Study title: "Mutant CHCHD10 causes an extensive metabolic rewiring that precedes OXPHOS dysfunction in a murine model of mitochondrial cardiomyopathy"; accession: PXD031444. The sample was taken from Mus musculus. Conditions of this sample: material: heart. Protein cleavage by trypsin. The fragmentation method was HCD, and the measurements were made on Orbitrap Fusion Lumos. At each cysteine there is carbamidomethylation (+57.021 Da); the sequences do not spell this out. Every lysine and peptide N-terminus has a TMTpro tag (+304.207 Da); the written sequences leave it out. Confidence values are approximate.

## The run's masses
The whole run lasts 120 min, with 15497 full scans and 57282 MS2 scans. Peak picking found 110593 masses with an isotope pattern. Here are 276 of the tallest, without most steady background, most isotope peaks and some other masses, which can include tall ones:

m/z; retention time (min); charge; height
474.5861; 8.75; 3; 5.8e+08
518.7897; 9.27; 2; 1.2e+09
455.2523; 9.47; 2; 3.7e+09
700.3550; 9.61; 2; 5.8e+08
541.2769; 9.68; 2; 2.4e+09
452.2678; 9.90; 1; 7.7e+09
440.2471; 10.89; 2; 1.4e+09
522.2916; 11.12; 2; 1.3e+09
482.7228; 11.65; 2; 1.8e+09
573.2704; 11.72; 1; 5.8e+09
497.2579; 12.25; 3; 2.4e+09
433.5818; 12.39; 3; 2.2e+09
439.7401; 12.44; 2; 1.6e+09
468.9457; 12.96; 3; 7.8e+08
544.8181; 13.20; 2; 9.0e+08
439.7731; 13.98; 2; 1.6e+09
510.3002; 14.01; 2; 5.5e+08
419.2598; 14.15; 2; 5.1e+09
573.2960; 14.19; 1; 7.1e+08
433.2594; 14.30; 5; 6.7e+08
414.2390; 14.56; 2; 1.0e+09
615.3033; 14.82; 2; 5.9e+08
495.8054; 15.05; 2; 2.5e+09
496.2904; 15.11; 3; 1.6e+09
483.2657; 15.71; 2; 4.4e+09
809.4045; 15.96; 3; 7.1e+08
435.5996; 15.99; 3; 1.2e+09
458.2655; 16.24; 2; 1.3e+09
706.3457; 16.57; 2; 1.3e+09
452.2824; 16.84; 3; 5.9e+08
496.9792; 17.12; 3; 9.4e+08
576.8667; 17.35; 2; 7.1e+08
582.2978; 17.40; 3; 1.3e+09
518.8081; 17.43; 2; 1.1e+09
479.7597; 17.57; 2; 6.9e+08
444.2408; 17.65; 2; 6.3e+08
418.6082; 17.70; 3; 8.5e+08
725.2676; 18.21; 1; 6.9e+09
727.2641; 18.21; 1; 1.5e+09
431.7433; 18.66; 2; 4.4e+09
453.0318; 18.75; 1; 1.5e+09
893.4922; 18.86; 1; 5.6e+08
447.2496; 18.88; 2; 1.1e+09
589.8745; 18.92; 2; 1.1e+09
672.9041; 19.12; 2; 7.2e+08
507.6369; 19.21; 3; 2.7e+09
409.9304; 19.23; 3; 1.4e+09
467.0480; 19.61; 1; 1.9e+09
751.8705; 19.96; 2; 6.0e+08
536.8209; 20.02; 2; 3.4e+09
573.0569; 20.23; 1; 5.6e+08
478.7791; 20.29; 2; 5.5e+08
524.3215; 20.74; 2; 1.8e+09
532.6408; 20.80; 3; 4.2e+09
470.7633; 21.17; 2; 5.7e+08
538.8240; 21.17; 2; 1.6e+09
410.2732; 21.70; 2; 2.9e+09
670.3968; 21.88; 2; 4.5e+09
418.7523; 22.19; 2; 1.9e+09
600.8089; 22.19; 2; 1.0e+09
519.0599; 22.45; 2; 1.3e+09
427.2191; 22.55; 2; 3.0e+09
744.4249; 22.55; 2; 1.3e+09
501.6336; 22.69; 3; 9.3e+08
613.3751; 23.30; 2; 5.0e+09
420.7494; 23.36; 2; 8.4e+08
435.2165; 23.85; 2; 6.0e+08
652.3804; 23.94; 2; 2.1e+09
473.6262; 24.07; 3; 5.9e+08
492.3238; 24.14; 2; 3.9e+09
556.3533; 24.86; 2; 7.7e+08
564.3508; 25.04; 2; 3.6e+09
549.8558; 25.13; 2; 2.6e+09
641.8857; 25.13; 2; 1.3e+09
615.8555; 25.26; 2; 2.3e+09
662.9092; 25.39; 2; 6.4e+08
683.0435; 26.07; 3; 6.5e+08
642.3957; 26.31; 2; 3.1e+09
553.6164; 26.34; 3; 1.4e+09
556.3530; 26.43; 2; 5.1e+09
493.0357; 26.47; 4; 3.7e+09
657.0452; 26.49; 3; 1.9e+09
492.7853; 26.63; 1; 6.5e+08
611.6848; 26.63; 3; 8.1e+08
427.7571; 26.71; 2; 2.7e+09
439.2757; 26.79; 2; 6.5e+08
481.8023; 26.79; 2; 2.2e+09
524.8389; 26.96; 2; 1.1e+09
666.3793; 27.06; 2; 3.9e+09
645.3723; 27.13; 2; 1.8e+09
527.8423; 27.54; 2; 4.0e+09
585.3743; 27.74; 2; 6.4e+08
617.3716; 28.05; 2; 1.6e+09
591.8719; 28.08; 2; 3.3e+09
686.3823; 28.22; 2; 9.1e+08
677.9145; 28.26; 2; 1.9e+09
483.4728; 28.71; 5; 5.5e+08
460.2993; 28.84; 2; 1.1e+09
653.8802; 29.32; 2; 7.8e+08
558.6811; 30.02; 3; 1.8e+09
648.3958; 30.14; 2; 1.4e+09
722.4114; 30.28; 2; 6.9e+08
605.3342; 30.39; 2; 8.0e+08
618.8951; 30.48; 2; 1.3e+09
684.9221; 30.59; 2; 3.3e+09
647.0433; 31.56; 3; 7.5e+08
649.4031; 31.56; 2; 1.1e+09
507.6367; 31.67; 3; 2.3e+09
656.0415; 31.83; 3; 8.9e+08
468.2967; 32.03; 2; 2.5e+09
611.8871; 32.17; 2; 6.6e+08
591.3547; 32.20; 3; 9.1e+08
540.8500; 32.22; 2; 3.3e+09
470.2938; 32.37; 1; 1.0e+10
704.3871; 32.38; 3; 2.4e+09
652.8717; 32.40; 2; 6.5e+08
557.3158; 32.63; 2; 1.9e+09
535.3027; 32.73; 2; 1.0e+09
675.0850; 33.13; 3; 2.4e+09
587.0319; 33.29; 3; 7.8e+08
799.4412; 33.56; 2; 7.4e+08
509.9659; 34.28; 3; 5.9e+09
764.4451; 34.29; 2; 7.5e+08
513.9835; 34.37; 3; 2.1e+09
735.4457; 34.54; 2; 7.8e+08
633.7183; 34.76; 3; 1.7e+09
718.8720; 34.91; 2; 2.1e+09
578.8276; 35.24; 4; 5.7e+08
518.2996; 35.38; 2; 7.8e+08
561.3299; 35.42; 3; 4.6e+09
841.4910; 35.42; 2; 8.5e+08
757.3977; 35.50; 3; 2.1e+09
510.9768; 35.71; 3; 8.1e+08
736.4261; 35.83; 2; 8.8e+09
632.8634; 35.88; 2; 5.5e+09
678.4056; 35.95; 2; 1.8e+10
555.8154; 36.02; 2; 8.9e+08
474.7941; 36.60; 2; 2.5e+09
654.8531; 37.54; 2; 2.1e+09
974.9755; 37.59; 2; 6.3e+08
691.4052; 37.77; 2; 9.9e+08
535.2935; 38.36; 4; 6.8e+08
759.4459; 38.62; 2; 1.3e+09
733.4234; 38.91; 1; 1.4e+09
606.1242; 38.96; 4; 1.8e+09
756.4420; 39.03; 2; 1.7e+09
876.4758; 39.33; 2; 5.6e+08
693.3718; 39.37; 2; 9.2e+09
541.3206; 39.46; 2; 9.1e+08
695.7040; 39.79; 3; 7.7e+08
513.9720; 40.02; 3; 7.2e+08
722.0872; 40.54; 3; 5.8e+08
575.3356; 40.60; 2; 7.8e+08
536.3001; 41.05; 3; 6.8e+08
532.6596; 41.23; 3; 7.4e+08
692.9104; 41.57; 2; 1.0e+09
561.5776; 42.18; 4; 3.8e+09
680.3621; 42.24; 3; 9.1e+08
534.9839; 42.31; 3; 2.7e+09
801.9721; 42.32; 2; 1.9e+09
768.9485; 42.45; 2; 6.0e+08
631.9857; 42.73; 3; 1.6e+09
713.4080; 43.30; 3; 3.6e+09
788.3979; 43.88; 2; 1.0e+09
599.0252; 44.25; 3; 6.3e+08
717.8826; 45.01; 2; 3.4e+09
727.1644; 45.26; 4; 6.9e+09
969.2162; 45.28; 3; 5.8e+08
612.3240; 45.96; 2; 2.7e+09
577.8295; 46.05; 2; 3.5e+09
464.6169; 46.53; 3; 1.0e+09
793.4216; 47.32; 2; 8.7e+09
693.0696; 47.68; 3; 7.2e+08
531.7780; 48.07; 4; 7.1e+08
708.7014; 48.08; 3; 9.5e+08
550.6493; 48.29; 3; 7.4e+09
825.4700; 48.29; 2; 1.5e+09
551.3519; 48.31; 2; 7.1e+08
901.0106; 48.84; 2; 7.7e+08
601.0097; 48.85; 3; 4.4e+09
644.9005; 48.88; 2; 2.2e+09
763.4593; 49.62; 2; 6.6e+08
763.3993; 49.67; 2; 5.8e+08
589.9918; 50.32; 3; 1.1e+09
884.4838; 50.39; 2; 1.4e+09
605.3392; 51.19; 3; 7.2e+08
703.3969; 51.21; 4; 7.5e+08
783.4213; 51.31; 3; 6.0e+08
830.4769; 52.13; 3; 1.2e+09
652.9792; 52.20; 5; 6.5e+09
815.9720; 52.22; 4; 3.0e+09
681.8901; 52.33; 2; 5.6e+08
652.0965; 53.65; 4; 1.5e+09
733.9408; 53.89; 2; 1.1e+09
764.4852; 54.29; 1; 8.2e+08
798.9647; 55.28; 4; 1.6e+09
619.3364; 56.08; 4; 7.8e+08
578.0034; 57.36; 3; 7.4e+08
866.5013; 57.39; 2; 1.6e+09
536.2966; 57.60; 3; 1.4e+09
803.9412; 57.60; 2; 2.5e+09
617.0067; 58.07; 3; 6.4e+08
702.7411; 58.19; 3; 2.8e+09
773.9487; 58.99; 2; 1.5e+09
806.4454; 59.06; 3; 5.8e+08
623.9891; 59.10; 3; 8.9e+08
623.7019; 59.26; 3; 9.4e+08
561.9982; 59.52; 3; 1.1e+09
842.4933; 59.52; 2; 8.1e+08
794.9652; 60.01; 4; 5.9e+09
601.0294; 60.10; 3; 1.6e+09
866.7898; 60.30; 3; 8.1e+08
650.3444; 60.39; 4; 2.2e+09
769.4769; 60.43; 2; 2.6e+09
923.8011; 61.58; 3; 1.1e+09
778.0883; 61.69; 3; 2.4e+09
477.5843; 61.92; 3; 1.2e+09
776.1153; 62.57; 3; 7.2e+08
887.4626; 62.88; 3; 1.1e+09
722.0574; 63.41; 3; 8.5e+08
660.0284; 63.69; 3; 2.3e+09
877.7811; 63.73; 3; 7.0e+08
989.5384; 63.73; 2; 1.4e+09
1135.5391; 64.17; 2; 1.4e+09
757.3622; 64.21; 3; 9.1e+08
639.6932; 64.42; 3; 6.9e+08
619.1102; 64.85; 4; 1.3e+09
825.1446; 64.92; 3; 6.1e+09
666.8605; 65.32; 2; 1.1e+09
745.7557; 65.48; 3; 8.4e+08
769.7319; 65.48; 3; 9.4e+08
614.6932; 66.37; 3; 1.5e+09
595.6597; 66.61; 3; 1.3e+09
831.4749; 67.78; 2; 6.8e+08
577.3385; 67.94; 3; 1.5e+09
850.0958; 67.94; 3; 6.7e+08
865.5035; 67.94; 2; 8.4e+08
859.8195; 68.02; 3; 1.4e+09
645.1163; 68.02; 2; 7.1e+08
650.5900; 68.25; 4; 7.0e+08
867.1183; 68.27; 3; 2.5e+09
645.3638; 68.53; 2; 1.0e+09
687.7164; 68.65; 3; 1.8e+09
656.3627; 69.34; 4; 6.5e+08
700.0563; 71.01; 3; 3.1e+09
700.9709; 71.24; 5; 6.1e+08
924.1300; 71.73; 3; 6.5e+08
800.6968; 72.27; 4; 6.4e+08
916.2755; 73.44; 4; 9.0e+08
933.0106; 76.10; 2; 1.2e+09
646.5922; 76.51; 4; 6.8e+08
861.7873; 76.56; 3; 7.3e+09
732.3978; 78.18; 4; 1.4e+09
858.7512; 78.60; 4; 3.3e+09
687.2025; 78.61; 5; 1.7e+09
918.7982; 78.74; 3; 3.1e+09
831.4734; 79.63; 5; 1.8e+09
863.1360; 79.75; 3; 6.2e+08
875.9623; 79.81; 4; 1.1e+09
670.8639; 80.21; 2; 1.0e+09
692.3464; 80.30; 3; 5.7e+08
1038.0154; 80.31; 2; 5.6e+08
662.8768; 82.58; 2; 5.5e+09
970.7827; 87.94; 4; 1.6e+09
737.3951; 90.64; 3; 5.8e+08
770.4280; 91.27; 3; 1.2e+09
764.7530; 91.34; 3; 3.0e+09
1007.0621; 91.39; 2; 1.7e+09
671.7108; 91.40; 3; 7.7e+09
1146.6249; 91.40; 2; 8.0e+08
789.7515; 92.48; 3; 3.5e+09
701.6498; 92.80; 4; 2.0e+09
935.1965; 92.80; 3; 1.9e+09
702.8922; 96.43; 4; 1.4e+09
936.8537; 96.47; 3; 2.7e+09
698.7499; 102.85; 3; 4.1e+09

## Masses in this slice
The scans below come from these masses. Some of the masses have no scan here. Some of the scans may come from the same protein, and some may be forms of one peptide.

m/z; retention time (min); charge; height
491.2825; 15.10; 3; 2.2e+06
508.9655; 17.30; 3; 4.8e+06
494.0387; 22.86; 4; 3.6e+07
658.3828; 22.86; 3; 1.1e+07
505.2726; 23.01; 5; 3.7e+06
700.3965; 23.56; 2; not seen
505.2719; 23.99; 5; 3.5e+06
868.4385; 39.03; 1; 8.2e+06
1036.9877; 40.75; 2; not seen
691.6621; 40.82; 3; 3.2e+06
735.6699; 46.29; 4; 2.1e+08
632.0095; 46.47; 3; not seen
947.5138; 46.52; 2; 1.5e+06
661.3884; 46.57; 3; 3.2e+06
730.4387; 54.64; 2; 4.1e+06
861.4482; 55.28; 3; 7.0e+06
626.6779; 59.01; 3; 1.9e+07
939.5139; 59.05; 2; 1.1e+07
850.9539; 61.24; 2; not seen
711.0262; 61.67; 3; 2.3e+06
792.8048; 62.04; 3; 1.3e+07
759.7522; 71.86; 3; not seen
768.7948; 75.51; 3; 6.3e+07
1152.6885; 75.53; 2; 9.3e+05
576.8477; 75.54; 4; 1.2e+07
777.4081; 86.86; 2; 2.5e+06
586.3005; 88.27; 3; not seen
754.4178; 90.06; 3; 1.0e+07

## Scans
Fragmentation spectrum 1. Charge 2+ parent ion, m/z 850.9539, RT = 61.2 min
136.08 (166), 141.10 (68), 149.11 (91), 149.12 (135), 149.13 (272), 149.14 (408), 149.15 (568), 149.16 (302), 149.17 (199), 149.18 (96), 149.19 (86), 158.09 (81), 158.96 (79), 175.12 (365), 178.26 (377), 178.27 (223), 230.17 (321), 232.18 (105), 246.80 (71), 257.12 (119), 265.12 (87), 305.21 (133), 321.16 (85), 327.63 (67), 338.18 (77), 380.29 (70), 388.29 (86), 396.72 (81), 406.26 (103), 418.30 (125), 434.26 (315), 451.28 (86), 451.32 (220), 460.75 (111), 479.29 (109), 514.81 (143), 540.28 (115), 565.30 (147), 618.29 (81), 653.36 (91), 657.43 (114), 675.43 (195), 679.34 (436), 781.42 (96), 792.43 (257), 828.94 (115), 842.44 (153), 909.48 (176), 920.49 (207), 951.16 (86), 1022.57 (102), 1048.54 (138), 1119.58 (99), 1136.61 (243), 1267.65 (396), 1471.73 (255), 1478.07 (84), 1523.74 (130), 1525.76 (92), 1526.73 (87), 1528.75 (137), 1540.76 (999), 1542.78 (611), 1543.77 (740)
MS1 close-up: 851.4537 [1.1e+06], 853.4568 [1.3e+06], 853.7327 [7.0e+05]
First choice: EMNIQQLTTYR, 99%
Annotation:
679.34	b3
1267.65	y10
175.12	y1
434.26	b1
792.43	b4
1136.61	y9
920.49	b5
909.48	y7
136.08	imm. Y
842.44	p-NH3++
565.30	b2
1048.54	b6
305.21	tag ion
540.28	y4
406.26	a1
1022.57	y8
1119.58	y9-NH3
781.42	y6
653.36	y5
321.16	y2-NH3
158.09	y1-NH3
338.18	y2

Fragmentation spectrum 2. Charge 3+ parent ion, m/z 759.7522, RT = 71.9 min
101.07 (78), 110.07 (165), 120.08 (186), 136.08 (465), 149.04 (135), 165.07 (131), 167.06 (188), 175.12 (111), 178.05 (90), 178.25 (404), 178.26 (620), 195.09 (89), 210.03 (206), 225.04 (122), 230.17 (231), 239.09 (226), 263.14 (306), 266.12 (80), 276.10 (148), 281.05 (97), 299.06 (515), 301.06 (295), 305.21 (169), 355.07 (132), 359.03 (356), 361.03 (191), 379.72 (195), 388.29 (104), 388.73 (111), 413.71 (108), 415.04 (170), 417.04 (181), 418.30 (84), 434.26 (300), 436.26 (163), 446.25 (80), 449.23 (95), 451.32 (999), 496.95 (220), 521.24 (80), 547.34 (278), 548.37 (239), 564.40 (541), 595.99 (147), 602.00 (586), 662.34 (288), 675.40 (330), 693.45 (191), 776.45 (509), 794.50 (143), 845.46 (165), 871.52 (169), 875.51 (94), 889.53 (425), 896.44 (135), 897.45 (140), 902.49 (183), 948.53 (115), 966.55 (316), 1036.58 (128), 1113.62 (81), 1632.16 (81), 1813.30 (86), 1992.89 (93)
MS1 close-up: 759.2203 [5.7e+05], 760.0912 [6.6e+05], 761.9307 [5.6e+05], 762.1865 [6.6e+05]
First choice: EIQTIM[+15.9949]QFGDTEIK, 99%
Annotation:
451.32	y1
564.40	y2
776.45	b4
889.53	b5
675.40	b3
966.55	y6
434.26	b1
547.34	b2
693.45	y3
120.08	imm. F
305.21	tag ion
871.52	b5-H2O
794.50	y4
1036.58	b6
948.53	y6-H2O
1113.62	y7
101.07	imm. Q

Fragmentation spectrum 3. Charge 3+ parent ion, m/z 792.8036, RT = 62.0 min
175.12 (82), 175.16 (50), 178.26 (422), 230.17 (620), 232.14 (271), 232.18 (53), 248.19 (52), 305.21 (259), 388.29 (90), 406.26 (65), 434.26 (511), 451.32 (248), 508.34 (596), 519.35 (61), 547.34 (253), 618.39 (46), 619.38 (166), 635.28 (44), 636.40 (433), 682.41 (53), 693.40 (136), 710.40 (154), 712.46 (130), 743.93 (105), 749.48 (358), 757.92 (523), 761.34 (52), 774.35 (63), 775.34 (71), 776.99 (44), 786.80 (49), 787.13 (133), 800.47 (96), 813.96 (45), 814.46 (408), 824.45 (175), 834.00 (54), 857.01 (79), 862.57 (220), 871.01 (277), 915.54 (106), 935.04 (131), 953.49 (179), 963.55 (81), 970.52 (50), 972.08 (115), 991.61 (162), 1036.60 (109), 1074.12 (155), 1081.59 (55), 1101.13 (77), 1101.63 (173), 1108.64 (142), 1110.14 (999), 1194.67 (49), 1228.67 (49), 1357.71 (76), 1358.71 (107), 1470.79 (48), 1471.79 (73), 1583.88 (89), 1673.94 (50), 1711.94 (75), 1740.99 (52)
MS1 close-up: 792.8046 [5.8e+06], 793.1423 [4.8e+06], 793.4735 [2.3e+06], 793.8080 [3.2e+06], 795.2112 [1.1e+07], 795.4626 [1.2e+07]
First choice: EIYNEKELLQGK, 99%
Annotation:
508.34	y2
757.92	b7++
434.26	b1
636.40	y3
814.46	b8++
749.48	y4
871.01	b9++
305.21	tag ion
547.34	b2
451.32	y1
862.57	y5
953.49	b5
824.45	b4
619.38	y3-NH3
991.61	y6
710.40	b3
693.40	b6++
787.13	p-NH3+++
935.04	b10++
712.46	y7++
972.08	y11++
915.54	y10++
963.55	b11++
406.26	a1
519.35	a2
834.00	y9++
682.41	a3
1740.99	b9
786.80	p-H2O+++
618.39	y3-H2O
776.99	y8++

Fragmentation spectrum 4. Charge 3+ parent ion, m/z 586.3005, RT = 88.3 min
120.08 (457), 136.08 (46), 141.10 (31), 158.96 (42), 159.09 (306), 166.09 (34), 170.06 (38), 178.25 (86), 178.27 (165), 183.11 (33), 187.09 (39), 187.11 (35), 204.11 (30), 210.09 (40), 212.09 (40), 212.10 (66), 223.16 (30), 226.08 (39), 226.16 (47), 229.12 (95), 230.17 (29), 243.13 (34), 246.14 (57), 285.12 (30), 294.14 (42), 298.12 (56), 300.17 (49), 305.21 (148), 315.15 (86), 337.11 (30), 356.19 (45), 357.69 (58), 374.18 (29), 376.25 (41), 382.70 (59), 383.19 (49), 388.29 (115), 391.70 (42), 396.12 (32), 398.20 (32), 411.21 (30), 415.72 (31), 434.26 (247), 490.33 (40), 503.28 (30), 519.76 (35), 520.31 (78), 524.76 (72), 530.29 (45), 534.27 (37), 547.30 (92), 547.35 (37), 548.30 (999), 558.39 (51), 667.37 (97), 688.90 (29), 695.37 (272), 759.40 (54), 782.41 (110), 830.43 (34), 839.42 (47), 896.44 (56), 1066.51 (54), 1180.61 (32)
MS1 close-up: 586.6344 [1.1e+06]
First choice: ENFSGGTSLWQNI, 99%
Annotation:
548.30	b2
120.08	imm. F
159.09	imm. W
695.37	b3
434.26	b1
305.21	tag ion
782.41	b4
667.37	a3
229.12	y2-NH3
315.15	internal-WQ
520.31	a2
246.14	y2
896.44	b6
1066.51	b8-H2O
300.17	internal-LW
839.42	b5
530.29	b2-H2O
356.19	y3-H2O

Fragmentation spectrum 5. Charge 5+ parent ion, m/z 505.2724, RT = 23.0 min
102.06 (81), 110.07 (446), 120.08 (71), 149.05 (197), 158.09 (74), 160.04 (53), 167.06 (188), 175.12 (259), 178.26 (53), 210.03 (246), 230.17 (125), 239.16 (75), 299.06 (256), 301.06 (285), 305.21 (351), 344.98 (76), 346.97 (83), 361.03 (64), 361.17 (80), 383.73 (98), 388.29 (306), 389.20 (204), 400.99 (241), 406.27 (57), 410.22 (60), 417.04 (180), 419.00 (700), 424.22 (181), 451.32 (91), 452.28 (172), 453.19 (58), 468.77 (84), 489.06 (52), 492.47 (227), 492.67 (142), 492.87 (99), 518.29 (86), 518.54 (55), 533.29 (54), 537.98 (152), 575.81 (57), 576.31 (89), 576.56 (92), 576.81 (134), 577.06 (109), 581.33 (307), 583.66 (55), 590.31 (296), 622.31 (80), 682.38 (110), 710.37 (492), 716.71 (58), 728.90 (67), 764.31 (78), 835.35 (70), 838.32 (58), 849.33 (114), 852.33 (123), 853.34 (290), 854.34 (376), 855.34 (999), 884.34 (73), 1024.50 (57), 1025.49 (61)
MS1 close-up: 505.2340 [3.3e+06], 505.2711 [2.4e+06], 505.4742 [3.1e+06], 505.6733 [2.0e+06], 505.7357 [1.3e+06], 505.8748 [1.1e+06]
First choice: FEEHKNEKDM[+15.9949]MR, 55%; else FEEHKNEKDMM[+15.9949]R, 45%
Annotation for the first candidate:
710.37	b3
110.07	imm. H
305.21	tag ion
581.33	b2
590.31	y7-CH4SO++
175.12	y1
492.47	p-CH4SO^5
389.20	y3-CH4SO
424.22	b4++
452.28	b1
492.67	p-CH4SO^5 isotope
682.38	a3
492.87	p-CH4SO^5 2nd isotope
102.06	imm. E
622.31	y7++
158.09	y1-NH3
120.08	imm. F
453.19	y3

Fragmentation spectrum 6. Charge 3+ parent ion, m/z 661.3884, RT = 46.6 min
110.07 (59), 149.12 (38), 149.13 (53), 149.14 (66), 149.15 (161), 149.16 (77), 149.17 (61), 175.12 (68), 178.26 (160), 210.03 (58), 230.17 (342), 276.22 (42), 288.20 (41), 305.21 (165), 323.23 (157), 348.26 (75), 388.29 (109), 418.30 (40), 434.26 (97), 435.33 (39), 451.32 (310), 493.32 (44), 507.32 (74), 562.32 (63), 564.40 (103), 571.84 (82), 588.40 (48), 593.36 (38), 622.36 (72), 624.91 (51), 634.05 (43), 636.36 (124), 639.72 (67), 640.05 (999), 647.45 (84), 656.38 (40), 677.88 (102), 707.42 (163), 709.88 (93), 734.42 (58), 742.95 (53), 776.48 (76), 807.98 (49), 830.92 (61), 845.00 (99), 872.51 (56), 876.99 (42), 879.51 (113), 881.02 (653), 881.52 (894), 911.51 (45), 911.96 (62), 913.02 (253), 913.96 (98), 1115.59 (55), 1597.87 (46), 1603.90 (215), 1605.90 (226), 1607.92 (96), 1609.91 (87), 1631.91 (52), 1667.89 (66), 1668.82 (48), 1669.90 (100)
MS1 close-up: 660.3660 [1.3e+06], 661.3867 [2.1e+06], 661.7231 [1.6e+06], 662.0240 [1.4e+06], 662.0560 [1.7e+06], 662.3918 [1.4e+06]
First choice: EKFEEM[+15.9949]IK, 90%
Annotation:
640.05	p-CH4SO+++
451.32	y1
305.21	tag ion
636.36	b5++
564.40	y2
434.26	b1
709.88	b6++
647.45	y3-CH4SO
571.84	b4++
776.48	y4-CH4SO
507.32	b3++

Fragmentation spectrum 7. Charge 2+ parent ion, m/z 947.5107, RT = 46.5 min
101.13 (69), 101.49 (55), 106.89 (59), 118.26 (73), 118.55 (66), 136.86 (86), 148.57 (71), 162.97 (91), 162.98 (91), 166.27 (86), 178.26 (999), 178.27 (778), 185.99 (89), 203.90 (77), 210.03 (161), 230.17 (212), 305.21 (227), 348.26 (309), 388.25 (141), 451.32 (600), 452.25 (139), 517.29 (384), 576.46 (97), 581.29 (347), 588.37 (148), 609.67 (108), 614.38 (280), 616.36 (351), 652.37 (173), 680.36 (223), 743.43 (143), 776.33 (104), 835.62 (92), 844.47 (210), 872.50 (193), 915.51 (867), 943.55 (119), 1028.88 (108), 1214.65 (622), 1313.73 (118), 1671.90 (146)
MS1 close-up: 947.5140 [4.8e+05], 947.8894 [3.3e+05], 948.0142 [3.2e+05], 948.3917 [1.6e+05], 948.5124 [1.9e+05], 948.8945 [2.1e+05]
First choice: M[+15.9949]EVPSSVTEYK, 99%
Annotation:
915.51	p-CH4SO++
1214.65	y8
451.32	y1
517.29	b2-CH4SO
616.36	b3-CH4SO
581.29	b2
614.38	y2
305.21	tag ion
680.36	b3
844.47	y4
652.37	a3
743.43	y3
452.25	b1
943.55	y5
1313.73	y9

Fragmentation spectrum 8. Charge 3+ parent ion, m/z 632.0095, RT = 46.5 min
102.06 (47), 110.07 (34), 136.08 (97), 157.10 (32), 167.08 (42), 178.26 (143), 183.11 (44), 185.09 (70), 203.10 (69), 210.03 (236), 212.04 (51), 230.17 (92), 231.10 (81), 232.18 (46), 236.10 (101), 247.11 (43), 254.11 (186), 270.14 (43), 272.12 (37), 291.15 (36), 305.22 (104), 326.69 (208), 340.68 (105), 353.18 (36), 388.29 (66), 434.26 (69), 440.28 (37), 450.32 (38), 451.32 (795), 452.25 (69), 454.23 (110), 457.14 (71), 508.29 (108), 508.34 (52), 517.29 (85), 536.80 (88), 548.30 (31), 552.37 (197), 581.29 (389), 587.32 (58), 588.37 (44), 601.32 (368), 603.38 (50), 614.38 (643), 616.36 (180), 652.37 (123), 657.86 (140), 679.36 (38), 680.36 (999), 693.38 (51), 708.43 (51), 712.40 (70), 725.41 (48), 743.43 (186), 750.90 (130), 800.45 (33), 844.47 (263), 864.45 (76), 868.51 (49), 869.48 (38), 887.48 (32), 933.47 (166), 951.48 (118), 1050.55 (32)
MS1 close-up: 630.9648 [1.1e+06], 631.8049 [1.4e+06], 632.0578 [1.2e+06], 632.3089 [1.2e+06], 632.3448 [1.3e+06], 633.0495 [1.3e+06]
The same neutral mass as scan 7, at another charge and at about the same time. Shared peaks include that scan's b1, b2, b3, y1, y2, y3 and y4.
First choice: M[+15.9949]EVPSSVTEYK, 99%
Annotation:
680.36	b3
451.32	y1
614.38	y2
581.29	b2
844.47	y4
743.43	y3
254.11	internal-PSS-H2O
616.36	b3-CH4SO
933.47	b6-H2O
652.37	a3
951.48	b6
305.22	tag ion
136.08	imm. Y
517.29	b2-CH4SO
231.10	internal-TE
864.45	b5
185.09	internal-PS
203.10	internal-TE-CO
452.25	b1
725.41	y3-H2O
102.06	imm. E
167.08	internal-PS-H2O
272.12	internal-PSS
800.45	b5-CH4SO
1050.55	b7
157.10	internal-PS-CO
887.48	b6-CH4SO

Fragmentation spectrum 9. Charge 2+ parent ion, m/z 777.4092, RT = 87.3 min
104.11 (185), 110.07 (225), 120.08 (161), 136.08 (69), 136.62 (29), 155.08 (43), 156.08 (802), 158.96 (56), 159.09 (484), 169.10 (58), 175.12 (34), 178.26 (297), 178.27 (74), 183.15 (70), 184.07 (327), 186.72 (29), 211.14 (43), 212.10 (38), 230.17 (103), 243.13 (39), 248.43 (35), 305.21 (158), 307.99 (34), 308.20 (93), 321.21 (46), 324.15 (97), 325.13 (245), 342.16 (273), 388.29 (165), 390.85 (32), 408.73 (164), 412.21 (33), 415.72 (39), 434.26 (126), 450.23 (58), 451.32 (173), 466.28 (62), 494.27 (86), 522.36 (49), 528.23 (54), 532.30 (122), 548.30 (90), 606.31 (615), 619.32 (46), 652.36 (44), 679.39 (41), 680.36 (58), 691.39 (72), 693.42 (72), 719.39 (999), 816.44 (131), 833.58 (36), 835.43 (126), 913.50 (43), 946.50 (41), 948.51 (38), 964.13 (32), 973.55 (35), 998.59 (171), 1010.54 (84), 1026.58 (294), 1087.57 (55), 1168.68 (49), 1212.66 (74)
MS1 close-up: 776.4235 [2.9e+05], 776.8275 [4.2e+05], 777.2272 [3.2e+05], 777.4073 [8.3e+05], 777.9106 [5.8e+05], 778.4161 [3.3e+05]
First choice: EGDLPPLWWH, 99%
Annotation:
719.39	b4
156.08	y1
606.31	b3
159.09	imm. W
1026.58	b7
342.16	y2
110.07	imm. H
998.59	a7
305.21	tag ion
816.44	b5
835.43	y6
434.26	b1
324.15	y2-H2O
308.20	internal-LPP
494.27	internal-PPLW
1212.66	b8
691.39	a4
183.15	internal-LP-CO
680.36	internal-PPLWW
528.23	y3
211.14	internal-LP
913.50	b6
948.51	y7

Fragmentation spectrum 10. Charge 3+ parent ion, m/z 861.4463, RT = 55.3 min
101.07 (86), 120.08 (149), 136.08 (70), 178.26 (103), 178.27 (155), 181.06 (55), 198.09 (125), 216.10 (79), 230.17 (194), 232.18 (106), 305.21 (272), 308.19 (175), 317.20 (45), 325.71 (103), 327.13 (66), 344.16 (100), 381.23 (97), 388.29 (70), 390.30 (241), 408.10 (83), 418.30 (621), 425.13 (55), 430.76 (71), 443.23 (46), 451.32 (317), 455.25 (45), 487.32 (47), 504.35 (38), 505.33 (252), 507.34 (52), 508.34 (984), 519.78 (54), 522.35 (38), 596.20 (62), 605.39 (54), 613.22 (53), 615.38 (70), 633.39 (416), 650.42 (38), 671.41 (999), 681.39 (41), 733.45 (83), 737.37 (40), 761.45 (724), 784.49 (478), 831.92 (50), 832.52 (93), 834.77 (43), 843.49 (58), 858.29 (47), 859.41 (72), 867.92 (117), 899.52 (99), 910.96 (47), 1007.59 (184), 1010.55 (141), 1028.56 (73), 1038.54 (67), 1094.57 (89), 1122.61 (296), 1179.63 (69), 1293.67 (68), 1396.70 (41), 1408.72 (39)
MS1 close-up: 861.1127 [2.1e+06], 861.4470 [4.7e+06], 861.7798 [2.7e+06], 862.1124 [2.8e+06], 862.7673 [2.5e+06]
First choice: ISQQVFDGNNM[+15.9949]EDIYGK, 90%
Annotation:
671.41	y3
508.34	y2
761.45	b4
418.30	b1
784.49	y4
633.39	b3
451.32	y1
1122.61	b7
305.21	tag ion
505.33	b2
390.30	a1
1007.59	b6
120.08	imm. F
1010.55	y6-H2O
198.09	internal-SQ-H2O
344.16	internal-SQQ
899.52	y5
101.07	imm. Q
733.45	a4
216.10	internal-SQ
1028.56	y6
136.08	imm. Y
615.38	b3-H2O
1179.63	b8
1293.67	b9
843.49	b5-NH3
605.39	a3
487.32	b2-H2O
443.23	internal-SQQV
1396.70	y10-CH4SO

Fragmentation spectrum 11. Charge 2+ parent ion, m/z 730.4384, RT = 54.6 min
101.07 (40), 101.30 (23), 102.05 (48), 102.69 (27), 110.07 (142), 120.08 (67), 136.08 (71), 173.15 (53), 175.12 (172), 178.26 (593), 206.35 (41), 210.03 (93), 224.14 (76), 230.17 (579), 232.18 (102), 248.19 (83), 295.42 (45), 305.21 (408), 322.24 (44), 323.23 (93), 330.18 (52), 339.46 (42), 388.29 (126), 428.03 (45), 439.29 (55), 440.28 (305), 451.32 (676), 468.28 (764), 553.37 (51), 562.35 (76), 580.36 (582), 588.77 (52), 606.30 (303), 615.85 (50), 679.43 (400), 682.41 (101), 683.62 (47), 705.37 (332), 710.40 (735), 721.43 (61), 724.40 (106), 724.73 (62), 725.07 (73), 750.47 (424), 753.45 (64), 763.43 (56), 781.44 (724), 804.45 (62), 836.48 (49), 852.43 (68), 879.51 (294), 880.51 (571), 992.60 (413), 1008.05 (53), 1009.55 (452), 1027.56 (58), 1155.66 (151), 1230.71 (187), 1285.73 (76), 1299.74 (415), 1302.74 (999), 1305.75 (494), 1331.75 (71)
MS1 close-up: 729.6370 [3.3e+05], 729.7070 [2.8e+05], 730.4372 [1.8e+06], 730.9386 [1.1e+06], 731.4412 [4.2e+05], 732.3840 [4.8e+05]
First choice: YLEAVEK, 99%
Annotation:
468.28	b1
710.40	b3
781.44	b4
451.32	y1
580.36	y2
880.51	b5
1009.55	b6
750.47	y4
992.60	y6
305.21	tag ion
679.43	y3
440.28	a1
879.51	y5
682.41	a3
562.35	y2-H2O
136.08	imm. Y
753.45	a4
721.43	p-H2O++
763.43	b4-H2O
553.37	a2
102.05	imm. E

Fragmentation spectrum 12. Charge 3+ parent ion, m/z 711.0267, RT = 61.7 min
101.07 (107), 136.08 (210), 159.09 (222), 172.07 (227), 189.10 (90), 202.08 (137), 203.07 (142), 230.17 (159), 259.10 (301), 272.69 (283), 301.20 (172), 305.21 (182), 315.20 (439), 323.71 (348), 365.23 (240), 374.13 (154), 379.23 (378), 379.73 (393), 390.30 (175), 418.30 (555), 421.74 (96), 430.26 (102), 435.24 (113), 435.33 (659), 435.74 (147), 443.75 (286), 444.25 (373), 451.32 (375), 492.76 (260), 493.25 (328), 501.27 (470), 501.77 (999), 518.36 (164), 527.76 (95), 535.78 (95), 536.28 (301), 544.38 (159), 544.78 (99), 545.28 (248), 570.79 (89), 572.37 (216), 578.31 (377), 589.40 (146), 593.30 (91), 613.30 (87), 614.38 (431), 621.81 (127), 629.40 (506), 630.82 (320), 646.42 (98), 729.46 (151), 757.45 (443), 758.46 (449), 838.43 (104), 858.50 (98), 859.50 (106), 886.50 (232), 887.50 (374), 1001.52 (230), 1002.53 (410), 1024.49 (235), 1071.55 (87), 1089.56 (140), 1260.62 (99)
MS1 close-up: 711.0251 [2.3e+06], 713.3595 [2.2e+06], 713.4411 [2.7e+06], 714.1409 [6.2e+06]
First choice: DSAPYGEYGSWYK, 99%
Annotation:
614.38	y2
578.31	b3
451.32	y1
887.50	y4
444.25	y4++
545.28	y6-H2O++
1024.49	b7
159.09	imm. W
136.08	imm. Y
305.21	tag ion
435.74	y4-NH3++
838.43	b5

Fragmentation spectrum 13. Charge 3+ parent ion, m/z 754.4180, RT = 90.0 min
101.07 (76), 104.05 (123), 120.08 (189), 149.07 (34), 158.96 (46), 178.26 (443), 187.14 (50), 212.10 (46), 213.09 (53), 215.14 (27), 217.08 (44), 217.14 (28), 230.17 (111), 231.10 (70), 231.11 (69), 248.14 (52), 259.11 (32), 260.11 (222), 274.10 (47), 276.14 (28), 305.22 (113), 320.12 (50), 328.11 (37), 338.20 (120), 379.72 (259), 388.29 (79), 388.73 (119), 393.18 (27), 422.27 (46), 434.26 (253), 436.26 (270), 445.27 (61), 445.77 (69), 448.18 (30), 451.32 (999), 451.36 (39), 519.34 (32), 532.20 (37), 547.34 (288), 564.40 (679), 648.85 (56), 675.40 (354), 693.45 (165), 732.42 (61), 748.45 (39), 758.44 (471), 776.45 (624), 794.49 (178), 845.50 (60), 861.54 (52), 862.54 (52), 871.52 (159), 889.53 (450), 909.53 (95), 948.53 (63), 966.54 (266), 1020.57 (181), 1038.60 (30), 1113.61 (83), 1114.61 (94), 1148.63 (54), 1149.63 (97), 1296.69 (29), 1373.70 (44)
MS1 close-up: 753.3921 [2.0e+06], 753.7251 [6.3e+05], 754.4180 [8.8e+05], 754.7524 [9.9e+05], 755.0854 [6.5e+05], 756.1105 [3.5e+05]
Against scan 2, this peptide measures about 16.00 Da lighter. The peaks in common include that scan's b4, b5, y1, y2, y3, y4, y6 and y7. Shifted by that mass: that scan's b6 to 1020.57.
First choice: EIQTIMQFGDTEIK, 99%
Annotation:
451.32	y1
564.40	y2
776.45	b4
758.44	b4-H2O
889.53	b5
675.40	b3
547.34	b2
966.54	y6
434.26	b1
260.11	internal-MQ
120.08	imm. F
1020.57	b6
794.49	y4
693.45	y3
871.52	b5-H2O
104.05	imm. M
305.22	tag ion
909.53	y5
1114.61	y7 isotope
1113.61	y7
101.07	imm. Q
231.10	internal-TE
948.53	y6-H2O
1148.63	b7
213.09	internal-TE-H2O
862.54	a5 isotope
248.14	internal-QF-CO
861.54	a5
187.14	internal-TI-CO
320.12	internal-FGD
274.10	internal-GDT
217.08	internal-DT
748.45	a4
519.34	a2
448.18	internal-QFGD
276.14	internal-QF
215.14	internal-TI

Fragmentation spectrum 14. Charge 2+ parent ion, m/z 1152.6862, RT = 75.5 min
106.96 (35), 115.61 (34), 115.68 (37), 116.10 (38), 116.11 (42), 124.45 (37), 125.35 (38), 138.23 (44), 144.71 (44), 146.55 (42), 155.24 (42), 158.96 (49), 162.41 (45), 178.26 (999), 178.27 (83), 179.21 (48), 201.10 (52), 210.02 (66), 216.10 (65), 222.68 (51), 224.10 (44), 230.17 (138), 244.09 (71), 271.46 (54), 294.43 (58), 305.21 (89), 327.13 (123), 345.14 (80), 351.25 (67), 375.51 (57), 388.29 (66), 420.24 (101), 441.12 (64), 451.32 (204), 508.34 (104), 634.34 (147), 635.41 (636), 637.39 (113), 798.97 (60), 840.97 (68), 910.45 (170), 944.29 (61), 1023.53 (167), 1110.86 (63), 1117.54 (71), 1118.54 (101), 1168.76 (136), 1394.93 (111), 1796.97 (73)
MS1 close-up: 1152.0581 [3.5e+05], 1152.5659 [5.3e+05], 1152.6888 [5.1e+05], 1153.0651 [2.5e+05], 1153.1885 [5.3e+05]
First choice: DVDFELIKVEGK, 99%
Annotation:
451.32	y1
910.45	b5
1023.53	b6
634.34	b3
1168.76	y5
637.39	y3
1394.93	y7
508.34	y2
420.24	b1
305.21	tag ion

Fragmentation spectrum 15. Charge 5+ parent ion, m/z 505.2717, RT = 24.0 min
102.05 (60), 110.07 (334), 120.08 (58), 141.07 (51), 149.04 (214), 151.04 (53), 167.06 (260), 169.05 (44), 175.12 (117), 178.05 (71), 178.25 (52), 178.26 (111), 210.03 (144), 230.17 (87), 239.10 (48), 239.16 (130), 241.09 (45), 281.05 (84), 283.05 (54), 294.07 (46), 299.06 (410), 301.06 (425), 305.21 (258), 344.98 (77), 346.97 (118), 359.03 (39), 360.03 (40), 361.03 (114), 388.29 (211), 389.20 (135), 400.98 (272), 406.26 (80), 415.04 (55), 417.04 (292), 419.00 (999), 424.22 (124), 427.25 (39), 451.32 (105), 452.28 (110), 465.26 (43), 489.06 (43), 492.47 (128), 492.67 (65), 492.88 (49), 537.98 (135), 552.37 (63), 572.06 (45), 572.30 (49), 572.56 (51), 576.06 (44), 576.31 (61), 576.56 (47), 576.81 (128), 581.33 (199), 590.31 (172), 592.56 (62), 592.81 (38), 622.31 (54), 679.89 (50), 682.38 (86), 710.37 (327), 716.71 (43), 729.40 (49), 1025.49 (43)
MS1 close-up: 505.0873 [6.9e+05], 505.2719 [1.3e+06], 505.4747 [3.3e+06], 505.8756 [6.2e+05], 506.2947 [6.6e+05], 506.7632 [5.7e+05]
First choice: FEEHKNEKDM[+15.9949]MR, 50%; else FEEHKNEKDMM[+15.9949]R, 45%
Annotation for the first candidate:
110.07	imm. H
710.37	b3
305.21	tag ion
581.33	b2
590.31	y7-CH4SO++
389.20	y3-CH4SO
492.47	p-CH4SO^5
424.22	b4++
175.12	y1
452.28	b1
682.38	a3
492.67	p-CH4SO^5 isotope
102.05	imm. E
120.08	imm. F
622.31	y7++
492.88	p-CH4SO^5 2nd isotope
465.26	b6+++
427.25	b5+++

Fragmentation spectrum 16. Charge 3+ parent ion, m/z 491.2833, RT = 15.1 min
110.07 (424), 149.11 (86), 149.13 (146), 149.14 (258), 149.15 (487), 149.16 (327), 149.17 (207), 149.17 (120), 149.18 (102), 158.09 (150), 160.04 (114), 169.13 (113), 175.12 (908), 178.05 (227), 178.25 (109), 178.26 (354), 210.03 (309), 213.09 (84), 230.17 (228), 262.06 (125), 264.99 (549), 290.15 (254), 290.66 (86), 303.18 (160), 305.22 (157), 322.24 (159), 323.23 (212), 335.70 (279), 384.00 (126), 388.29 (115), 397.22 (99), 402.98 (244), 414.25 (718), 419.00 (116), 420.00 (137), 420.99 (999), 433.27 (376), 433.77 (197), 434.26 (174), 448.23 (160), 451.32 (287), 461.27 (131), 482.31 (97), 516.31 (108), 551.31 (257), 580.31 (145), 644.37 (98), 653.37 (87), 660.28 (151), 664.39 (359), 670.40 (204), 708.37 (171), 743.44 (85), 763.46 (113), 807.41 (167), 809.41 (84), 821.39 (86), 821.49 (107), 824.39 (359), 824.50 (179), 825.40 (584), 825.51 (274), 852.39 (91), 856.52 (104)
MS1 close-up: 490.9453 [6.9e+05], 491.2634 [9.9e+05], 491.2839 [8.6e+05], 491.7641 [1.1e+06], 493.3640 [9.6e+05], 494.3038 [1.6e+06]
First choice: no confident match
Seems to contain ions of: QM[+15.9949]QVLHPAAR [z=3] - y1 175.12, y4 414.25, y5 551.31, b2 580.31, y6 664.39, b3 708.37, y7 763.46

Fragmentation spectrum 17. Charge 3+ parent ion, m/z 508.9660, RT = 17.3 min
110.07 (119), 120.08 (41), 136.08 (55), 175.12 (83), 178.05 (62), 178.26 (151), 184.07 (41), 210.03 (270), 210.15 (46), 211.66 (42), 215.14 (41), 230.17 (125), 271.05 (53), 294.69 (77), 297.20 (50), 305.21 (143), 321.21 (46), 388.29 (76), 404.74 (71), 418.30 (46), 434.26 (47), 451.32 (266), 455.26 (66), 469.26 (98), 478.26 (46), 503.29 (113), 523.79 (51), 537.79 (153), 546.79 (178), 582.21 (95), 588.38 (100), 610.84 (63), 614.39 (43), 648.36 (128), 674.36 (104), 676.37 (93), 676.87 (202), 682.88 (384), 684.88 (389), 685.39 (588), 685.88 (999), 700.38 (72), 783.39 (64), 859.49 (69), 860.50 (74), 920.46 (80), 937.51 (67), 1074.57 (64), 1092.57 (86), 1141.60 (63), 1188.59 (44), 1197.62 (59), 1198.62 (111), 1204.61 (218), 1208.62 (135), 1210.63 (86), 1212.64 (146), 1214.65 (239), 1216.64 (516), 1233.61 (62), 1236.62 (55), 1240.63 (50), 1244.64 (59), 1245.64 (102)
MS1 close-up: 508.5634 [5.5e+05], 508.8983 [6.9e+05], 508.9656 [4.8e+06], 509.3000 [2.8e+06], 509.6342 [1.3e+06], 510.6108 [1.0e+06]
First choice: ARFEEHK, 85%
Annotation:
451.32	y1
537.79	b6++
305.21	tag ion
110.07	imm. H
503.29	p-NH3+++
588.38	y2
469.26	b5++
294.69	y2++
404.74	b4++
937.51	b5
1074.57	b6
120.08	imm. F

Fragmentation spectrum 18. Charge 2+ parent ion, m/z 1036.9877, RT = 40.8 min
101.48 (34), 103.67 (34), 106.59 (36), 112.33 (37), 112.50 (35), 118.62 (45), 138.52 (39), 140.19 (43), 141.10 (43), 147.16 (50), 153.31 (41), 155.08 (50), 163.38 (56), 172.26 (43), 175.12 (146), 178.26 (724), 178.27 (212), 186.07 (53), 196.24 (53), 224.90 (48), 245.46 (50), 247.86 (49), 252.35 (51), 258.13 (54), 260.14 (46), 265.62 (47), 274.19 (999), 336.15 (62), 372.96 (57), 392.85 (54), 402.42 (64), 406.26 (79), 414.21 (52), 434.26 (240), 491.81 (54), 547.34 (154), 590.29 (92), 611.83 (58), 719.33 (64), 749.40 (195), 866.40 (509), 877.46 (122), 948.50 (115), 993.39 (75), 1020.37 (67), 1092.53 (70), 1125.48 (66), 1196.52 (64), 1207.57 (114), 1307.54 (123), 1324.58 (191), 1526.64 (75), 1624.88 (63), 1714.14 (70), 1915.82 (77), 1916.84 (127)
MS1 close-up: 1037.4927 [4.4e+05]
First choice: ELSDQAGSDFENSDVR, 99%
Annotation:
274.19	y2
866.40	y7
434.26	b1
749.40	b4
1324.58	y12
547.34	b2
175.12	y1
1307.54	y12-NH3
877.46	b5
948.50	b6
1207.57	b9
590.29	y5
406.26	a1
1526.64	y14
1125.48	y10
1196.52	y11
719.33	y6

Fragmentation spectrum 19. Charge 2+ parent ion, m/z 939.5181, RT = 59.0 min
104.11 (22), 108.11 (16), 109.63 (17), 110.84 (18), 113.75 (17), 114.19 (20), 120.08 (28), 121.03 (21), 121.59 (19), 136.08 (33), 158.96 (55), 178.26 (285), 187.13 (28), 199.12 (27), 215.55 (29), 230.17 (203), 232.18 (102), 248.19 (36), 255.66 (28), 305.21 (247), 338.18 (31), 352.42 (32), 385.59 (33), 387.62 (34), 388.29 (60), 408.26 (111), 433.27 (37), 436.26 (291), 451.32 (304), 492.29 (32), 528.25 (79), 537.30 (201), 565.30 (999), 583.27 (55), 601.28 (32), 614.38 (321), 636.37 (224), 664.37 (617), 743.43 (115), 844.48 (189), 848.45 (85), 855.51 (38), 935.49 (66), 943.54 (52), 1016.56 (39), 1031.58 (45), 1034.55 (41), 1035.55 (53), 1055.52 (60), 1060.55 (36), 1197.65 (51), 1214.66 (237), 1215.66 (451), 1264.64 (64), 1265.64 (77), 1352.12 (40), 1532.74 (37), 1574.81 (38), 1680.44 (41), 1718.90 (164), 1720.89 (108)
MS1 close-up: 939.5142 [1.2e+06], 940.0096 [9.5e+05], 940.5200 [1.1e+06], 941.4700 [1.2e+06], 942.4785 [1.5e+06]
Relative to scan 8, the neutral mass is about 15.99 Da lighter. Shared peaks include that scan's y1, y2, y3 and y4. Moved by the same mass: that scan's b1 to 436.26, b2 to 565.30, b3 to 664.37, b5 to 848.45, b6 to 935.49.
First choice: MEVPSSVTEYK, 99%
Annotation:
565.30	b2
664.37	b3
614.38	y2
451.32	y1
436.26	b1
305.21	tag ion
1214.66	y8
636.37	a3
537.30	a2
844.48	y4
743.43	y3
408.26	a1
848.45	b5
1265.64	b9 isotope
935.49	b6
1264.64	b9
943.54	y5
1034.55	b7
136.08	imm. Y
601.28	internal-PSSVTE

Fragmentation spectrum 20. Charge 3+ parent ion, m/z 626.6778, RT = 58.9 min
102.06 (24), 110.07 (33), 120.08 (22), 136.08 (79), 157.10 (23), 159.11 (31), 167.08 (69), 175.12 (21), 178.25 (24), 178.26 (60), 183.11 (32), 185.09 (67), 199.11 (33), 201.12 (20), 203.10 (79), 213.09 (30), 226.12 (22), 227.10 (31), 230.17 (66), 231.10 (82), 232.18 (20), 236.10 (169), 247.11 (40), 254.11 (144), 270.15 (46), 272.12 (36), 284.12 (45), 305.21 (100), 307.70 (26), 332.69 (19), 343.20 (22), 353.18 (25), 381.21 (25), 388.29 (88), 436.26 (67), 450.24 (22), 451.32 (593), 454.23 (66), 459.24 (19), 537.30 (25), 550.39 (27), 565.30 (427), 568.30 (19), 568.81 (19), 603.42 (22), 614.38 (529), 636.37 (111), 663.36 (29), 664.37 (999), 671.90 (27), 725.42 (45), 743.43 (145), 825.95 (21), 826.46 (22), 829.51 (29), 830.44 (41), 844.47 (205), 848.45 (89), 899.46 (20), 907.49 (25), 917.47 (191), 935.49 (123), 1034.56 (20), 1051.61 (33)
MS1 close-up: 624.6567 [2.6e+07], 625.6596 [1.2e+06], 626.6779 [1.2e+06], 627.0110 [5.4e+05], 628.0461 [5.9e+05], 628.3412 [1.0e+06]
The same neutral mass as scan 19, at another charge and at about the same time. Recurring here: that scan's b3, b5, b6, b7, y1, y2, y3 and y4.
First choice: MEVPSSVTEYK, 99%
Annotation:
664.37	b3
451.32	y1
614.38	y2
565.30	b2
844.47	y4
917.47	b6-H2O
743.43	y3
254.11	internal-PSS-H2O
935.49	b6
636.37	a3
305.21	tag ion
848.45	b5
231.10	internal-TE
203.10	internal-TE-CO
136.08	imm. Y
167.08	internal-PS-H2O
436.26	b1
185.09	internal-PS
725.42	y3-H2O
830.44	b5-H2O
272.12	internal-PSS
183.11	internal-VT-H2O
213.09	internal-TE-H2O
307.70	y2++
907.49	a6
537.30	a2
102.06	imm. E
157.10	internal-PS-CO
826.46	y4-H2O
201.12	internal-VT
1034.56	b7

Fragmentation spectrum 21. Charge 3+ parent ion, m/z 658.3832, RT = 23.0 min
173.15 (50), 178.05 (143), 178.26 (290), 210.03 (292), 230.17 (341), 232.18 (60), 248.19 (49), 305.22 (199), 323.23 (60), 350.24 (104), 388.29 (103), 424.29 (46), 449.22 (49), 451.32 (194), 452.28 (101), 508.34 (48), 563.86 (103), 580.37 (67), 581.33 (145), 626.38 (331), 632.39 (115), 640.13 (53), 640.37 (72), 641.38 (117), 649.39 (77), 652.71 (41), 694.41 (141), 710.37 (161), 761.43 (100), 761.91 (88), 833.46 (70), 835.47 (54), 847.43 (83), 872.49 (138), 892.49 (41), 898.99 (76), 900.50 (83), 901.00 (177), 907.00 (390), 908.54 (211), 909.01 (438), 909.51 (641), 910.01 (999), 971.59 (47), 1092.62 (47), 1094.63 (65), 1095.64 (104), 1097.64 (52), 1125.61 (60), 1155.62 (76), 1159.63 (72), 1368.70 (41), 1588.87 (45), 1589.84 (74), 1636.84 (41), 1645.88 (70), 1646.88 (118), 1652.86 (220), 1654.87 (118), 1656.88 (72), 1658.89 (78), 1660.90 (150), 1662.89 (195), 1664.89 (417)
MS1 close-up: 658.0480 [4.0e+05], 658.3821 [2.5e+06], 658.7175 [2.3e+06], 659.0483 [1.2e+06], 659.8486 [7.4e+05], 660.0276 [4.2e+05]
First choice: FEEHKNEK, 99%
Annotation:
305.22	tag ion
451.32	y1
710.37	b3
581.33	b2
694.41	y3
632.39	y5++
563.86	y4++
452.28	b1
761.43	y7++
761.91	b7++
847.43	b4
640.37	b5++
580.37	y2
424.29	a1
652.71	p-NH3+++

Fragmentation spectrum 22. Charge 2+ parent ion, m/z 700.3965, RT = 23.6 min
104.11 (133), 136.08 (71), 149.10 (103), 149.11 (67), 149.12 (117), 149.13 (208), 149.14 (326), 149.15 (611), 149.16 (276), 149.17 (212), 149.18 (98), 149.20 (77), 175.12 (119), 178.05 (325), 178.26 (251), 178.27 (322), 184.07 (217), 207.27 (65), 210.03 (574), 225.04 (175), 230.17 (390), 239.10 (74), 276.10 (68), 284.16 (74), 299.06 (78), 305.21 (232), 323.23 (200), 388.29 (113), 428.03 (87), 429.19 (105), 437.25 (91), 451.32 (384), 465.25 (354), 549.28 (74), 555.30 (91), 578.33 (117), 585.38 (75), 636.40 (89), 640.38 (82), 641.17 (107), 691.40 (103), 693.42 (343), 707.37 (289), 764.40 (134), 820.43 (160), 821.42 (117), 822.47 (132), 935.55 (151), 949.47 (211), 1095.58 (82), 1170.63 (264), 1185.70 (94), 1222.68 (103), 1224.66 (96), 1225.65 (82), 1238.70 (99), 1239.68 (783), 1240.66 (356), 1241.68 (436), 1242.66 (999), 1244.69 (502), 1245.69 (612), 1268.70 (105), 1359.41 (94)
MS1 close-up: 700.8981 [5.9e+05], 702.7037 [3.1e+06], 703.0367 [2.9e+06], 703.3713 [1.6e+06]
First choice: CIEGGQK, 99%
Annotation:
451.32	y1
465.25	b1
693.42	y4
707.37	b3
305.21	tag ion
949.47	b6
935.55	y6
764.40	b4
822.47	y5
578.33	b2
821.42	b5
437.25	a1
636.40	y3

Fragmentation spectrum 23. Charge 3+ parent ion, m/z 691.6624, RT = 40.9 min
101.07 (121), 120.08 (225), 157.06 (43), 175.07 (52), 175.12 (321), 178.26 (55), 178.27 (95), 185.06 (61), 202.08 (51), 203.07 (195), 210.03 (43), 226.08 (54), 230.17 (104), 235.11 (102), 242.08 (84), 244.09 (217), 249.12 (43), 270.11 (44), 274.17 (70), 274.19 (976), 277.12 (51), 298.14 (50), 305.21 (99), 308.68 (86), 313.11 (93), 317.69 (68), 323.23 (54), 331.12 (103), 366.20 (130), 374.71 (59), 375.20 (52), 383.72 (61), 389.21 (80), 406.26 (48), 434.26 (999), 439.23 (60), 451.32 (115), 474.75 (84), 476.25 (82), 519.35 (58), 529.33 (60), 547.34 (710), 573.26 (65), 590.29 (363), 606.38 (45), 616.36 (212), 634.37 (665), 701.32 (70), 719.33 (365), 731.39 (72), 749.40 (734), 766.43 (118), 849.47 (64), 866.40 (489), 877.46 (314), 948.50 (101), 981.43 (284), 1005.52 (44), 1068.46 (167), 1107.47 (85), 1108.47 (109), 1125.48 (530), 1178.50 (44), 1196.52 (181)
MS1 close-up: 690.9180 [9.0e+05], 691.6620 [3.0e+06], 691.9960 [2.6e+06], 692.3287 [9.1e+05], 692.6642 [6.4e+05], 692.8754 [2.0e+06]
Same neutral mass as scan 18, in a different charge state and at about the same time. Recurring here: scan 18's b6, y1, y2, y5, y6, y7, y10 and y11.
First choice: ELSDQAGSDFENSDVR, 99%
Annotation:
434.26	b1
274.19	y2
749.40	b4
547.34	b2
634.37	b3
1125.48	y10
866.40	y7
719.33	y6
590.29	y5
175.12	y1
877.46	b5
981.43	y8
120.08	imm. F
244.09	internal-DQ
616.36	b3-H2O
203.07	internal-SD
1196.52	y11
1068.46	y9
101.07	imm. Q
1108.47	y10-H2O isotope
331.12	internal-SDQ
948.50	b6
305.21	tag ion
313.11	internal-SDQ-H2O
1107.47	y10-H2O
476.25	y4
389.21	y3
731.39	b4-H2O
701.32	y6-H2O
573.26	y5-NH3
849.47	a5
185.06	internal-SD-H2O
529.33	b2-H2O
519.35	a2
175.07	internal-SD-CO
277.12	internal-FE
202.08	internal-NS
406.26	a1
606.38	a3
1005.52	b7
1178.50	y11-H2O
249.12	internal-FE-CO

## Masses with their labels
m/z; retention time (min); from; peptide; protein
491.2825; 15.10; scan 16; unassigned; -
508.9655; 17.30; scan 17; ARFEEHK; Ndufb9
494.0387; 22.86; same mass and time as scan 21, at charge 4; FEEHKNEK; Ndufb9
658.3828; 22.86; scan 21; FEEHKNEK; Ndufb9
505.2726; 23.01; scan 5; FEEHKNEKDM[+15.9949]MR (site uncertain); Ndufb9
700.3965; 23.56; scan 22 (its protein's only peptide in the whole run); CIEGGQK; Plek (rests on one peptide)
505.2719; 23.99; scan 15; FEEHKNEKDM[+15.9949]MR (site uncertain); Ndufb9
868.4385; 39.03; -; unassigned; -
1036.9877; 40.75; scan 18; ELSDQAGSDFENSDVR; Hspa12a
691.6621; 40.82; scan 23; ELSDQAGSDFENSDVR; Hspa12a
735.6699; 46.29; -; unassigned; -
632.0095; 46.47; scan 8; M[+15.9949]EVPSSVTEYK; Mpi
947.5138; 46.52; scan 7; M[+15.9949]EVPSSVTEYK; Mpi
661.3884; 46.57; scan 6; EKFEEM[+15.9949]IK; Cct5
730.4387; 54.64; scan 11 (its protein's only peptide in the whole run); YLEAVEK; RO60 (rests on one peptide)
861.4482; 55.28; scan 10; ISQQVFDGNNM[+15.9949]EDIYGK; Mpi
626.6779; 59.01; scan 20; MEVPSSVTEYK; Mpi
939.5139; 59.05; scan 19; MEVPSSVTEYK; Mpi
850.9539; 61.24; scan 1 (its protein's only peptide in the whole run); EMNIQQLTTYR; Calb2 (rests on one peptide)
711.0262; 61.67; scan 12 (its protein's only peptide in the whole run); DSAPYGEYGSWYK; Klc2 (rests on one peptide)
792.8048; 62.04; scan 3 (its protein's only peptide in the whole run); EIYNEKELLQGK; Eif3e (rests on one peptide)
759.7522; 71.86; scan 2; EIQTIM[+15.9949]QFGDTEIK; Hspa12a
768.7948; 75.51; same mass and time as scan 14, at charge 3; DVDFELIKVEGK; Cct5
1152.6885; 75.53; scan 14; DVDFELIKVEGK; Cct5
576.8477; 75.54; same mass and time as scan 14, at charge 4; DVDFELIKVEGK; Cct5
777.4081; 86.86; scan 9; EGDLPPLWWH; Ndufb9
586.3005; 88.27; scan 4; ENFSGGTSLWQNI; Camk2d
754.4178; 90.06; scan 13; EIQTIMQFGDTEIK; Hspa12a

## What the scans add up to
- Scans 2, 13, 18 and 23: 2 peptides of Heat shock 70 kDa protein 12A (Hspa12a, Q8K0U4). These scans cover residues 183-198 and 641-654 of its 675 residues.
- Scans 5, 9, 15, 17 and 21: 4 peptides of NADH dehydrogenase [ubiquinone] 1 beta subcomplex subunit 9 (Ndufb9, Q9CQJ8). These scans cover residues 46-59 and 160-169 of its 179 residues.
- Scans 6 and 14: 2 peptides of T-complex protein 1 subunit epsilon (Cct5, P80316). These scans cover residues 203-214 and 283-290 of its 541 residues.
- Scans 7, 8, 10, 19 and 20: 2 peptides of Mannose-6-phosphate isomerase (Mpi, Q924M7). These scans cover residues 220-236 and 350-360 of its 423 residues.